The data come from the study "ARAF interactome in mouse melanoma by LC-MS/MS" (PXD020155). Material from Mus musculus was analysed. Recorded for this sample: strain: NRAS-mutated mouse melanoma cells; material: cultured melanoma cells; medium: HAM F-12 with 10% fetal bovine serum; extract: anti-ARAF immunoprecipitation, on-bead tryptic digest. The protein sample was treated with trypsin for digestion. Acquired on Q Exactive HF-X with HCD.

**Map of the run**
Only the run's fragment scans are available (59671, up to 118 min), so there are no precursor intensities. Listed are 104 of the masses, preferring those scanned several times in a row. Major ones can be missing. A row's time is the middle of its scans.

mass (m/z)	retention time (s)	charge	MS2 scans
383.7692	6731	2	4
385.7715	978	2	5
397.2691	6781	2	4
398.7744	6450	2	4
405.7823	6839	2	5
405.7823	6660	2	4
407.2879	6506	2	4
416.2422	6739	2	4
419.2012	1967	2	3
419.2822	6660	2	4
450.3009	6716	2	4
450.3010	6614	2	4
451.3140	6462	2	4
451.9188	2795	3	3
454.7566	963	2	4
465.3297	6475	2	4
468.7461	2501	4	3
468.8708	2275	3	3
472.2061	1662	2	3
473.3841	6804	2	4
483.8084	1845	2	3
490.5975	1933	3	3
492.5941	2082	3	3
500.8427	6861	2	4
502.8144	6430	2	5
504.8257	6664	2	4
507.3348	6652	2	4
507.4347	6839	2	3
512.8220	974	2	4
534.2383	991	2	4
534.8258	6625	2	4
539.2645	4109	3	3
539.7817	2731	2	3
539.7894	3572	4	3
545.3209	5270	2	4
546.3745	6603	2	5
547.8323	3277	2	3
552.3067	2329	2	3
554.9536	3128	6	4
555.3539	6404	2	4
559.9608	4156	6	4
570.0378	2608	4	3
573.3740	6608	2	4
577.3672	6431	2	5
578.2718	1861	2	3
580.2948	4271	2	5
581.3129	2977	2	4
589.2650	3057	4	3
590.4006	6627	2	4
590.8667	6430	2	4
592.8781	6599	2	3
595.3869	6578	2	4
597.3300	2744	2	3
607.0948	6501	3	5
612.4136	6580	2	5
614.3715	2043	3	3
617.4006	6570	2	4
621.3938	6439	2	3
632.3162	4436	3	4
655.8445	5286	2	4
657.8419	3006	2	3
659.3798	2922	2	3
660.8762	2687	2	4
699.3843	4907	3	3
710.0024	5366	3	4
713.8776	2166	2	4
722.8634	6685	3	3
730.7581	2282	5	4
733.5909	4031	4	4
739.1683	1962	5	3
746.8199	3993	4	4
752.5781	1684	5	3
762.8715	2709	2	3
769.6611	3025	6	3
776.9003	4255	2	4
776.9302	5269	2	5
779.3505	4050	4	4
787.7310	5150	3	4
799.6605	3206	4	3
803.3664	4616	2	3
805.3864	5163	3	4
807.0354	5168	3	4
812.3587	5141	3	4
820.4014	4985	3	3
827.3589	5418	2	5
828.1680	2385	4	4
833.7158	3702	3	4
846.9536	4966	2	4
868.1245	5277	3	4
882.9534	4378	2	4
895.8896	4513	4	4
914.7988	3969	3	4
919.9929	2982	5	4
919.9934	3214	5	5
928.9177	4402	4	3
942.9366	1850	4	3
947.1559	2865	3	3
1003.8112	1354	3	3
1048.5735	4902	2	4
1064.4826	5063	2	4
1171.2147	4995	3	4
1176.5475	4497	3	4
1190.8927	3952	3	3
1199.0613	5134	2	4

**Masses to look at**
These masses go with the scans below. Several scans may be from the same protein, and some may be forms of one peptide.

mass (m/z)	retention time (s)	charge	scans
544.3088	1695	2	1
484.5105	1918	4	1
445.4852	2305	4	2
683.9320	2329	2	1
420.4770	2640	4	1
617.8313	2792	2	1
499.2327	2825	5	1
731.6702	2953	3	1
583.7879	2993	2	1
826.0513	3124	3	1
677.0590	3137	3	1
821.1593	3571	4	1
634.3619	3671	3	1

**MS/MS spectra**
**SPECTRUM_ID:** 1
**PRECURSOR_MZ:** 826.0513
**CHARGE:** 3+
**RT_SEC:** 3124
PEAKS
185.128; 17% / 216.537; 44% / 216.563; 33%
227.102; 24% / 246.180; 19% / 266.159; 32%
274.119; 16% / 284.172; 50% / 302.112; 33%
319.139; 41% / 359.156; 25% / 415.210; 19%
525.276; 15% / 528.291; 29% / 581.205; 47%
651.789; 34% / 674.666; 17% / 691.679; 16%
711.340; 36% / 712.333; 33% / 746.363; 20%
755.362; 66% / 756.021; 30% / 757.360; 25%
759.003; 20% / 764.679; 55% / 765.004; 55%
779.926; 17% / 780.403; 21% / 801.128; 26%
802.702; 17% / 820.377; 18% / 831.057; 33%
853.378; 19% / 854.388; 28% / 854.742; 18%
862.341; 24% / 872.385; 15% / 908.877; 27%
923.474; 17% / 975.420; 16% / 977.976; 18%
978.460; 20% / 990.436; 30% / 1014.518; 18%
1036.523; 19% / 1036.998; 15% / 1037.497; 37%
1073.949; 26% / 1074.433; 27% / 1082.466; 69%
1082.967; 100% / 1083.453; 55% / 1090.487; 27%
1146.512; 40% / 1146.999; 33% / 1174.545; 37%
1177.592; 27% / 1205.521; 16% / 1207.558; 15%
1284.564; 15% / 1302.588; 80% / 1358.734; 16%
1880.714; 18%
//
Fragment assignments: 284.172 y2 +HK, 415.210 y3 +M, 528.291 y4 +L, 757.360 y6 +ND, 872.385 y7 +D, 1090.487 y9 +AF, 1205.521 y10 +D, 1302.588 y11 +P, 651.789 y11(2+), 1082.466 y18(2+), 1146.512 y19(2+) +K, 185.128 b2 +AL, 1037.497 b9, 1174.545 b10 +H, 266.159 y2-H2O, 854.388 y7-H2O, 1284.564 y11-H2O, 1073.949 y18-NH3(2+), 908.877 b16-NH3(2+), 820.377 p-NH3(3+), 1082.967 y18(2+) isotope
Best hit: ALKGQYNFDHPDAFDNDLMHK, probability 0.99

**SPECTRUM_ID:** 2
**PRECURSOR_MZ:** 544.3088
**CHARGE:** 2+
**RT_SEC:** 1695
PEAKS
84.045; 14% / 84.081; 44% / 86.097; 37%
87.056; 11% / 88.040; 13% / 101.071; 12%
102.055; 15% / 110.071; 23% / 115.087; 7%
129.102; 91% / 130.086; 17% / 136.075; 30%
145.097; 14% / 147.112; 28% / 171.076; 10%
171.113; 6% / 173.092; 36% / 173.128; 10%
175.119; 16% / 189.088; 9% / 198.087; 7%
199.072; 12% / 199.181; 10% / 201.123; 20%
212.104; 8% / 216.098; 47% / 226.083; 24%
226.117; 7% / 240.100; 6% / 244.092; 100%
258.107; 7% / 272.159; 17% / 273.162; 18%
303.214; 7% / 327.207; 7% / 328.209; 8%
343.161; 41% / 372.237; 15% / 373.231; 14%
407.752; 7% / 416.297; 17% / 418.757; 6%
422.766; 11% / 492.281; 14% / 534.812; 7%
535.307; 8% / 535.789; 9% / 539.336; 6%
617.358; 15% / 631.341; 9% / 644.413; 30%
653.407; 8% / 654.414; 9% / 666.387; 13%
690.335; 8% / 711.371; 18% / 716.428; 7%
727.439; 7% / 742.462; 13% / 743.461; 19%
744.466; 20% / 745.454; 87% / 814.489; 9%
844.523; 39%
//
Fragment assignments: 147.112 y1 +K, 303.214 y2 +R, 416.297 y3 +L, 644.413 y5 +VE, 745.454 y6 +T, 373.231 y6(2+), 844.523 y7 +V, 422.766 y7(2+), 244.092 b2 +NE, 343.161 b3 +V, 129.102 y1-H2O, 130.086 y1-NH3, 727.439 y6-H2O, 226.083 b2-H2O, 87.056 a1, 216.098 a2, 535.307 p-H2O(2+), 535.789 p-NH3(2+), 173.128 VT-CO internal, 201.123 VT internal, 84.045 immonium E-H2O, 84.081 immonium K-NH3, 86.097 immonium L/I, 102.055 immonium E
Best hit: NEVTVELRK, probability 0.99

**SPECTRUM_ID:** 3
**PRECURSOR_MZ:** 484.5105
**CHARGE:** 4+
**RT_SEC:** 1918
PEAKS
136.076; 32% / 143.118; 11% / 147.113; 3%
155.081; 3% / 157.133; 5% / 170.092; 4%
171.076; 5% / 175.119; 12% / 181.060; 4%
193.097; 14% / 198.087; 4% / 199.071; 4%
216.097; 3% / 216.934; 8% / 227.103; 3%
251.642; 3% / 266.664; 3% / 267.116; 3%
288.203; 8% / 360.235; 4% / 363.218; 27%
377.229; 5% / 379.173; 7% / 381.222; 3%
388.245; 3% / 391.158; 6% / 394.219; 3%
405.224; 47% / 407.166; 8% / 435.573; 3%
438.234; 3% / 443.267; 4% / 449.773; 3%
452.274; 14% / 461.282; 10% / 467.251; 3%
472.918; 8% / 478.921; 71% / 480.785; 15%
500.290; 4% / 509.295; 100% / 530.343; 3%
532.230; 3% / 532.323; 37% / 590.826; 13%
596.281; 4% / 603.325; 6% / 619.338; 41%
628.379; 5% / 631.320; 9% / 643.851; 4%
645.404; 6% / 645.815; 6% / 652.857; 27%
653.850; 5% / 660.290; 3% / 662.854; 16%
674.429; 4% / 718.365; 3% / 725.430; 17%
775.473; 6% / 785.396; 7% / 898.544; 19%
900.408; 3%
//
Fragment assignments: 175.119 y1 +R, 360.235 y3 +GK, 461.282 y4 +T, 532.323 y5 +A, 266.664 y5(2+), 645.404 y6 +L, 898.544 y9 +PGV, 449.773 y9(2+), 652.857 y13(2+), 435.573 y13(3+), 405.224 b3 +RTF, 251.642 b4(2+) +P, 631.320 b5 +E, 785.396 b7 +PG, 596.281 b11(2+), 645.815 b12(2+) +V, 628.379 y6-NH3, 643.851 y13-H2O(2+), 377.229 a3, 603.325 a5, 155.081 PG internal, 227.103 PE internal, 407.166 PGDH internal
Best hit: RTFPEPGDHPGVLATGKR, probability 0.99

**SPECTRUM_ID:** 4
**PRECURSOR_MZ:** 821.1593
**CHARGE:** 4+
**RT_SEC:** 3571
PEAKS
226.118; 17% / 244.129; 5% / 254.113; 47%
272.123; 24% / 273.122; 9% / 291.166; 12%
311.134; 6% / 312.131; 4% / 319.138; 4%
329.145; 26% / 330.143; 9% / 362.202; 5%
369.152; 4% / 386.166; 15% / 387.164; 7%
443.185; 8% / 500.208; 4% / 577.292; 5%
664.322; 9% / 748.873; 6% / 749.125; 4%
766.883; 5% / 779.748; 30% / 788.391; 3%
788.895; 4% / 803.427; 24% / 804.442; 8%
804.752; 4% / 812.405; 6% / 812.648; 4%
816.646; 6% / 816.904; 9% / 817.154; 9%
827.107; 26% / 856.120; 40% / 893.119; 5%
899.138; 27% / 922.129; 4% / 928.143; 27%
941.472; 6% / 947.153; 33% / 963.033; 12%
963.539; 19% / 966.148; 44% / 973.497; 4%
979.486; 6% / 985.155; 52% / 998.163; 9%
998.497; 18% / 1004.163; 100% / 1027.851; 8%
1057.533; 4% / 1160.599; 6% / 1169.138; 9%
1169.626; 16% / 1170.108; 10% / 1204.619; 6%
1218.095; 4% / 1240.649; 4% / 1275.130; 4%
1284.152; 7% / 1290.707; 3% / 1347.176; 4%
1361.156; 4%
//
Fragment assignments: 291.166 y3 +SGK, 362.202 y4 +A, 577.292 y7 +GGT, 664.322 y8 +S, 1290.707 y14, 963.033 y19(2+), 1169.138 y23(2+), 779.748 y23(3+), 1204.619 y24(2+) +A, 803.427 y24(3+), 827.107 y25(3+) +A, 856.120 y26(3+) +S, 899.138 y27(3+) +E, 928.143 y28(3+) +S, 947.153 y29(3+) +G, 966.148 y30(3+) +G, 985.155 y31(3+) +G, 1004.163 y32(3+) +G, 1027.851 y33(3+) +A, 272.123 b3 +[Acetyl]-ASA, 329.145 b4 +G, 386.166 b5 +G, 443.185 b6 +G, 500.208 b7 +G, 1160.599 y23-NH3(2+), 254.113 b3-H2O, 311.134 b4-H2O, 244.129 a3, 816.646 p-H2O(4+), 816.904 p-NH3(4+), 226.118 PQ internal, 817.154 p-NH3(4+) isotope, 963.539 y19(2+) isotope
Best hit: [Acetyl]-ASAGGGGSESAAPEADRPQPRPFLIGVSGGTASGK, probability 0.99

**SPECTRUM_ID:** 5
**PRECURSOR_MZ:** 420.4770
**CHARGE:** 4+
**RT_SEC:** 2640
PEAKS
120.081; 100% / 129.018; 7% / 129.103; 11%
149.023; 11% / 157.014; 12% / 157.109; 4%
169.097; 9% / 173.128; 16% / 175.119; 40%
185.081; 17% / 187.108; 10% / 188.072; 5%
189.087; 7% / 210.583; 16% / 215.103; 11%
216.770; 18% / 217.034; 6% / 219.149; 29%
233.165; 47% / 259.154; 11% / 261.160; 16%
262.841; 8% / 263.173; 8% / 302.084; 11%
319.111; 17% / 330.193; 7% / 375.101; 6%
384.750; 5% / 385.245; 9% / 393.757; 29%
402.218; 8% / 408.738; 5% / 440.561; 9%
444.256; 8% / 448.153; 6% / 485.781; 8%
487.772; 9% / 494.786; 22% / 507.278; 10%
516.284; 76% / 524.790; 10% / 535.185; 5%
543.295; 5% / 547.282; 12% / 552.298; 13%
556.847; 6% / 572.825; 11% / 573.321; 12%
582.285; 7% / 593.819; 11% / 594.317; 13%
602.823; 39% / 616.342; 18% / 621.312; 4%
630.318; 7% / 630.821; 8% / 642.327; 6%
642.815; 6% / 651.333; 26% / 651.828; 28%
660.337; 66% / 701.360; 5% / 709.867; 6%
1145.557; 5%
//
Fragment assignments: 175.119 y1 +R, 393.757 y6(2+), 262.841 y6(3+), 494.786 y8(2+) +SD, 330.193 y8(3+), 552.298 y9(2+) +D, 602.823 y10(2+) +T, 402.218 y10(3+), 660.337 y11(2+) +D, 440.561 y11(3+), 709.867 y12(2+) +V, 261.160 b2 +LF, 157.109 y1-H2O, 384.750 y6-H2O(2+), 385.245 y6-NH3(2+), 485.781 y8-H2O(2+), 543.295 y9-H2O(2+), 593.819 y10-H2O(2+), 651.333 y11-H2O(2+), 651.828 y11-NH3(2+), 701.360 y12-NH3(2+), 233.165 a2, 187.108 VD-CO internal, 215.103 VD internal, 120.081 immonium F, 263.173 y6(3+) isotope, 594.317 y10-H2O(2+) isotope
Best hit: LFVDTDSDVRLSRR, probability 0.99

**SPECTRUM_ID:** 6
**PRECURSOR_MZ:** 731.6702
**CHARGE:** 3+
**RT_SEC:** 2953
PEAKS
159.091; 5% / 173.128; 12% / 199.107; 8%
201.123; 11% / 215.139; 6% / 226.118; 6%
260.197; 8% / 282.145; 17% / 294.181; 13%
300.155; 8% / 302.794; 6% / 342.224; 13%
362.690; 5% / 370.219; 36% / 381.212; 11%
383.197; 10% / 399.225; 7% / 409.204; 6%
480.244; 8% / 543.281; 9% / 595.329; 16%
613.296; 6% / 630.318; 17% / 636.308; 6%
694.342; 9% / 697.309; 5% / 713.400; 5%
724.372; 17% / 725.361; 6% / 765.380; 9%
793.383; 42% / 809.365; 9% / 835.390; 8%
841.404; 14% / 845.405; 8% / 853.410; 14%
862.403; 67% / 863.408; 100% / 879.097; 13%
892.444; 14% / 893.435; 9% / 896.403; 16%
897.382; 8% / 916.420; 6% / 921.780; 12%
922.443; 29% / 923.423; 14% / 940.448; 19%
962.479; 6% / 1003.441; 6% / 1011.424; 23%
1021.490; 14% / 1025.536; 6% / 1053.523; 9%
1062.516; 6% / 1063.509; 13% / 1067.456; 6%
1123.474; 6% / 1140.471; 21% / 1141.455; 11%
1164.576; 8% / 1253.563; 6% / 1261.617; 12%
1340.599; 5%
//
Fragment assignments: 294.181 y2 +FK, 409.204 y3 +D, 480.244 y4 +A, 694.342 y6 +VD, 809.365 y7 +D, 896.403 y8 +S, 1011.424 y9 +D, 1140.471 y10 +E, 1253.563 y11 +L, 1340.599 y12 +S, 370.219 b3 +RNV, 595.329 b5 +PQ, 724.372 b6 +E, 362.690 b6(2+), 853.410 b7 +E, 940.448 b8 +S, 1053.523 b9 +L, 922.443 b8-H2O, 923.423 b8-NH3, 1164.576 b10-H2O, 342.224 a3, 1025.536 a9
Best hit: RNVPQEESLEDSDVDADFK, probability 0.99
Another precursor seems to contribute: SLPTTVPESPNYR (2+, m/z 730.87): 201.123 b2, 399.225 b4, 636.308 y5, 862.403 y7, 1062.516 y9

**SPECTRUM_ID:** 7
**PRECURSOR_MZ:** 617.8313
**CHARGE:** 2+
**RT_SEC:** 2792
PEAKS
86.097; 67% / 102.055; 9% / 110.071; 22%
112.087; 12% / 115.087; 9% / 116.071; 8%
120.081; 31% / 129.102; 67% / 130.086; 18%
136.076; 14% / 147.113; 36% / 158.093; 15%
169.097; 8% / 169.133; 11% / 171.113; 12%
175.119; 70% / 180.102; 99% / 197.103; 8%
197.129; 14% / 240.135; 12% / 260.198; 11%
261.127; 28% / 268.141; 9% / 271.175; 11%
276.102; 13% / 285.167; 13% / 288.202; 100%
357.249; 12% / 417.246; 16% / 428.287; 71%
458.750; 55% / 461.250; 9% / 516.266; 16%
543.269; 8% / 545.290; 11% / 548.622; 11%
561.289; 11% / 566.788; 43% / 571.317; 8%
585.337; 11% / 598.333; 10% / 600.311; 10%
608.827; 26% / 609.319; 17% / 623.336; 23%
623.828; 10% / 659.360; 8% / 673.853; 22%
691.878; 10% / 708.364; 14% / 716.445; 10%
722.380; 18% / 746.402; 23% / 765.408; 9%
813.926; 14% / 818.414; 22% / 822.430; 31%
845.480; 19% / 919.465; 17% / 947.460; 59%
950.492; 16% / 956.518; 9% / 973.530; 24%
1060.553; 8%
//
Fragment assignments: 175.119 y1 +R, 288.202 y2 +L, 417.246 y3 +E, 746.402 y6 +SLE, 950.492 y8 +GF, 285.167 b3 +AGR, 818.414 b8, 947.460 b9 +E, 158.093 y1-NH3, 271.175 y2-NH3, 545.290 y9-NH3(2+), 268.141 b3-NH3, 919.465 a9, 608.827 p-H2O(2+), 609.319 p-NH3(2+), 86.097 immonium L/I, 102.055 immonium E, 112.087 immonium R-NH3, 120.081 immonium F
Best hit: AGRGFSLEELR, probability 0.99

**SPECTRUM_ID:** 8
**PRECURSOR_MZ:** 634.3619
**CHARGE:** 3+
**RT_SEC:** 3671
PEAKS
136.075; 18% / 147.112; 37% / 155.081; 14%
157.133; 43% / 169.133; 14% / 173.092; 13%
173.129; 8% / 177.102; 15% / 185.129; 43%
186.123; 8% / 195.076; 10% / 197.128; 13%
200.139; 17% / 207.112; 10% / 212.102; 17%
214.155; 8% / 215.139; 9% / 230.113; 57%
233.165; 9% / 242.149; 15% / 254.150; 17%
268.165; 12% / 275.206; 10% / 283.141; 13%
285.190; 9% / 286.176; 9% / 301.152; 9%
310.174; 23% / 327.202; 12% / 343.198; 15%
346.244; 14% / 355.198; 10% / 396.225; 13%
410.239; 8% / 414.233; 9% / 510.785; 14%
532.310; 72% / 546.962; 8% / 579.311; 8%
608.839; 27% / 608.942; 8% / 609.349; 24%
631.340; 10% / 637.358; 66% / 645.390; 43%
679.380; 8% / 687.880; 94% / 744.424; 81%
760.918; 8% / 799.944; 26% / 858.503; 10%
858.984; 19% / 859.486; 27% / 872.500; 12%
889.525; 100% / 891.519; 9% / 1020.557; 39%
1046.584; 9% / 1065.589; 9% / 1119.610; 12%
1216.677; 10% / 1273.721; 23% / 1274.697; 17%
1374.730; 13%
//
Fragment assignments: 147.112 y1 +K, 310.174 y2 +Y, 679.380 y5 +RNV, 889.525 y7 +PI, 1020.557 y8 +M, 510.785 y8(2+), 1216.677 y10 +PV, 608.839 y10(2+), 1273.721 y11 +G, 637.358 y11(2+), 1374.730 y12 +T, 687.880 y12(2+), 744.424 y13(2+) +L, 858.984 y15(2+) +TQ, 185.129 b2 +LA, 286.176 b3 +T, 414.233 b4 +Q, 872.500 y7-NH3, 799.944 y14-NH3(2+), 268.165 b3-H2O, 396.225 b4-H2O, 157.133 a2, 155.081 GP internal, 169.133 PV-CO internal, 173.092 AT internal, 197.128 PV internal, 212.102 TQ-H2O internal, 214.155 QL-CO internal, 215.139 LT internal, 230.113 TQ internal, 242.149 QL internal, 254.150 GPV internal, 283.141 ATQ-H2O internal, 301.152 ATQ internal, 343.198 TQL internal, 355.198 TGPV internal, 136.075 immonium Y, 859.486 y15(2+) isotope
Best hit: LATQLTGPVMPIRNVYK, probability 0.99

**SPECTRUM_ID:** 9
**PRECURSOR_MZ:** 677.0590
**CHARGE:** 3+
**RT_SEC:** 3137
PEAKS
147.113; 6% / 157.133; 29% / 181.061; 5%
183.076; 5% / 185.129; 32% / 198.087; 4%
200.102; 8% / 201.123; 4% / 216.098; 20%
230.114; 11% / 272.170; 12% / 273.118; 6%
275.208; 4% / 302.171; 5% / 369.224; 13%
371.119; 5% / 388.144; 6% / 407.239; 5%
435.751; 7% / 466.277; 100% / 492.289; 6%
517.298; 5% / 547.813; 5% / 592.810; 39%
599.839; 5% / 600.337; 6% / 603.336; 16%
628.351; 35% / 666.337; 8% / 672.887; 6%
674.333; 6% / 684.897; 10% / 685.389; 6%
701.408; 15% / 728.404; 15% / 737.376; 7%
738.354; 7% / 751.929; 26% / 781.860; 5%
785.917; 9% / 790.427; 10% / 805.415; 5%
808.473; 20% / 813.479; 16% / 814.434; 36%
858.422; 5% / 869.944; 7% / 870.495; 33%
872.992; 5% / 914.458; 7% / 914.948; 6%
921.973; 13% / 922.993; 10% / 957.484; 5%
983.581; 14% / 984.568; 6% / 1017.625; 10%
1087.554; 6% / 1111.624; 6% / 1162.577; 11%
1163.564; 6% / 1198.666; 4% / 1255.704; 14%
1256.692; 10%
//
Against scan 8, this peptide measures about 128.09 Da heavier. The peaks in common include scan 8's b2 and y1. Shifted by that mass, divided by the ion's charge: that scan's y7 to 1017.625 (y8 here), y11(2+) to 701.408 (y12(2+) here), y12(2+) to 751.929 (y13(2+) here), y13(2+) to 808.473 (y14(2+) here).
Fragment assignments: 147.113 y1 +K, 275.208 y2 +K, 1017.625 y8, 701.408 y12(2+), 751.929 y13(2+) +T, 808.473 y14(2+) +L, 185.129 b2 +LA, 685.389 b7, 157.133 a2
Best hit: LATQLTGPVMPIRNVYKK, probability 0.90
Another precursor seems to contribute: LASQGDSIGSQLGPIHPPPR (3+, m/z 676.36): 272.170 y2, 369.224 y3, 466.277 y4, 603.336 y5, 813.479 y7, 870.495 y8, 983.581 y9, 1198.666 y11

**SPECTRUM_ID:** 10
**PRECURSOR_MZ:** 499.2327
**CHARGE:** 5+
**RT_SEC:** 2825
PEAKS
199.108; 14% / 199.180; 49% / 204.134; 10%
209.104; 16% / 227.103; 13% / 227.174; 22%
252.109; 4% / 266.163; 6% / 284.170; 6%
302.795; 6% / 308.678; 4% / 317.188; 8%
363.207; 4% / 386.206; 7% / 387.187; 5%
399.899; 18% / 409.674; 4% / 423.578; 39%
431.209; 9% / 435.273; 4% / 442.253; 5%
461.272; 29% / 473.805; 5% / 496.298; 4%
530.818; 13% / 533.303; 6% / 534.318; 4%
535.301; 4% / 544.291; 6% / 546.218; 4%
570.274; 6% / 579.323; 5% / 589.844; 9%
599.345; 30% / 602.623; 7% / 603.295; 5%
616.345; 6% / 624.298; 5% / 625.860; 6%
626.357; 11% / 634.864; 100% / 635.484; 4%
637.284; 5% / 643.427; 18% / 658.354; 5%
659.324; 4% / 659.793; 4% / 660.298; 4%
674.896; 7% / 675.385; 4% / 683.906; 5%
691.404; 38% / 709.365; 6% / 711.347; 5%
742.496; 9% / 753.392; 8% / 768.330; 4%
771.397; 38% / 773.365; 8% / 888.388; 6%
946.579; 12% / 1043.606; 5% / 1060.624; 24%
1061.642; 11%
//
Relative to scan 1, the neutral mass is about 16.00 Da heavier. Shared peaks include scan 1's y2. Shifted by that mass, divided by the ion's charge: scan 1's y3 to 431.209, y4 to 544.291, y6 to 773.365, y7 to 888.388, y11(2+) to 659.793.
Fragment assignments: 284.170 y2 +HK, 431.209 y3 +M[Oxidation], 544.291 y4 +L, 659.324 y5 +D, 773.365 y6 +N, 387.187 y6(2+), 888.388 y7 +D, 659.793 y11(2+), 266.163 y2-H2O, 709.365 y6-CH4SO, 660.298 y11(2+) isotope
Best hit: ALKGQYNFDHPDAFDNDLM[Oxidation]HK, probability 0.90

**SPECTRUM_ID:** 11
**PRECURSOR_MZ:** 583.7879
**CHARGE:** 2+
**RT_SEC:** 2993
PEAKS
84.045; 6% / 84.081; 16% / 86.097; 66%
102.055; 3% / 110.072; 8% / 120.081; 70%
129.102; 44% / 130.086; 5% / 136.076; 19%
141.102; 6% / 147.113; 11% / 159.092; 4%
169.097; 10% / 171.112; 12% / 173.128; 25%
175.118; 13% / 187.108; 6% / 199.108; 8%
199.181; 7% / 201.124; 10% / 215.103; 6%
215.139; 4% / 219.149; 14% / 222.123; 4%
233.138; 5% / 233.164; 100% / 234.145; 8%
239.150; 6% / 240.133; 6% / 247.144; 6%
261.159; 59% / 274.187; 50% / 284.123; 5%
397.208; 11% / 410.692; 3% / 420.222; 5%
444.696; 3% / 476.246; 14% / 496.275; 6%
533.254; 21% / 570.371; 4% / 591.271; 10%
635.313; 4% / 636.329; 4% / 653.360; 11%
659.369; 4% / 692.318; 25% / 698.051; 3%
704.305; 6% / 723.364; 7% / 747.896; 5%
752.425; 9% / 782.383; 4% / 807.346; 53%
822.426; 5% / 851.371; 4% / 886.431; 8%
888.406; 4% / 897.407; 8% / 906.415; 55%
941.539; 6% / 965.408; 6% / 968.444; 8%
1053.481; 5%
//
Fragment assignments: 175.118 y1 +R, 274.187 y2 +V, 476.246 y4 +SD, 591.271 y5 +D, 692.318 y6 +T, 807.346 y7 +D, 906.415 y8 +V, 1053.481 y9 +F, 261.159 b2 +LF, 888.406 y8-H2O, 233.164 a2, 187.108 VD-CO internal, 215.103 VD internal, 219.149 FV-CO internal, 247.144 FV internal, 86.097 immonium L/I, 120.081 immonium F
Best hit: LFVDTDSDVR, probability 0.99
Another precursor seems to contribute: KQPALDVLYDVM[Oxidation]KSK (3+, m/z 584.32): 147.113 y1, 234.145 y2, 653.360 b6, 723.364 y6, 752.425 b7, 886.431 y7

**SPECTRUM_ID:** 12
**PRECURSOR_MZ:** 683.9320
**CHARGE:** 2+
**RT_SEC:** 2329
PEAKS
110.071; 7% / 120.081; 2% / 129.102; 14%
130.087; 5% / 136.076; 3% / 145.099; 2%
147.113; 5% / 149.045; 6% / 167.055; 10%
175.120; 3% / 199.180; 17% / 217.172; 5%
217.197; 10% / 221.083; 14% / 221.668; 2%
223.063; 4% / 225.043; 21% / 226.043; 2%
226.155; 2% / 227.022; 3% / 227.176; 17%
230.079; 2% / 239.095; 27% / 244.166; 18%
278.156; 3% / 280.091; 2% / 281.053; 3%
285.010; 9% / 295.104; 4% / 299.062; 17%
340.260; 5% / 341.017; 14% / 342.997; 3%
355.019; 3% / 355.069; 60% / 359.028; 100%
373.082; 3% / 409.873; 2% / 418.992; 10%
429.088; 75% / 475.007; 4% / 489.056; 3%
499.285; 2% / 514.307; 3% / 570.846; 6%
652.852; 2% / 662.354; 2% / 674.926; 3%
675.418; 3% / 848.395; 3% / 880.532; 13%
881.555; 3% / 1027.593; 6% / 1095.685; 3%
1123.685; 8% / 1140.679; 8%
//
Fragment assignments: 147.113 y1 +K, 244.166 y2 +P, 499.285 y5 +PSA, 880.532 y8 +PRK, 1027.593 y9 +F, 514.307 y9(2+), 1140.679 y10 +L, 570.846 y10(2+), 227.176 b2 +LI, 340.260 b3 +L, 1123.685 b10, 129.102 y1-H2O, 130.087 y1-NH3, 226.155 y2-H2O, 199.180 a2, 674.926 p-H2O(2+), 675.418 p-NH3(2+), 120.081 immonium F
Best hit: LILFPRKPSAPK, probability 0.99

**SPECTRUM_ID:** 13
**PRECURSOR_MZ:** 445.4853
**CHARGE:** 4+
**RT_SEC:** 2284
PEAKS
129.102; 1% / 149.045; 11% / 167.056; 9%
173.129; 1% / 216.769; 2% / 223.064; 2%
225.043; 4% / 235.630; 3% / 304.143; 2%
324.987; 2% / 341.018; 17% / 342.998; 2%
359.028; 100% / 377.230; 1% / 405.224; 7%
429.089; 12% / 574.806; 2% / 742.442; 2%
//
Compared with scan 3, the neutral mass is about 156.10 Da lighter. Recurring here: that scan's b3. Moved by the same mass, divided by the ion's charge: that scan's y9 to 742.442 (y8 here), y13(2+) to 574.806 (y12(2+) here).
Fragment assignments: 742.442 y8, 574.806 y12(2+), 405.224 b3 +RTF, 129.102 y1-H2O, 377.230 a3
Best hit: RTFPEPGDHPGVLATGK, probability 0.60

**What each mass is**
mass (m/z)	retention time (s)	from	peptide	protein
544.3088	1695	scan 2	NEVTVELRK	Kpna3
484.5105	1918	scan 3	RTFPEPGDHPGVLATGKR	Uck1
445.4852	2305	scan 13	RTFPEPGDHPGVLATGK (uncertain)	Uck1, if the peptide is right
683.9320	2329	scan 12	LILFPRKPSAPK	Rpl13
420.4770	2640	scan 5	LFVDTDSDVRLSRR	Uck1
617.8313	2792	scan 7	AGRGFSLEELR	Rpl13
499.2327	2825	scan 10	ALKGQYNFDHPDAFDNDLM[Oxidation]HK	Uck1
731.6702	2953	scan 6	RNVPQEESLEDSDVDADFK	Kpna3
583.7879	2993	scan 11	LFVDTDSDVR	Uck1
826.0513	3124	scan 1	ALKGQYNFDHPDAFDNDLMHK	Uck1
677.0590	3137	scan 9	LATQLTGPVMPIRNVYKK	Rpl13
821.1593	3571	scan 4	[Acetyl]-ASAGGGGSESAAPEADRPQPRPFLIGVSGGTASGK	Uck1
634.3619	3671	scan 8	LATQLTGPVMPIRNVYK	Rpl13

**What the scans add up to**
- Scans 1, 3, 4, 5, 10 and 11: 5 peptides of Uridine-cytidine kinase 1 (Uck1, P52623). These scans cover residues 2-36, 79-99, 156-169 and 250-267 of its 277 residues. Scan 13 may belong here too.
- Scans 2 and 6: 2 peptides of Importin subunit alpha-4 (Kpna3, O35344). These scans cover residues 30-38 and 49-67 of its 521 residues.
- Scans 7, 8, 9 and 12: 4 peptides of Large ribosomal subunit protein eL13 (Rpl13, P47963). These scans cover residues 72-82, 124-135 and 146-163 of its 211 residues.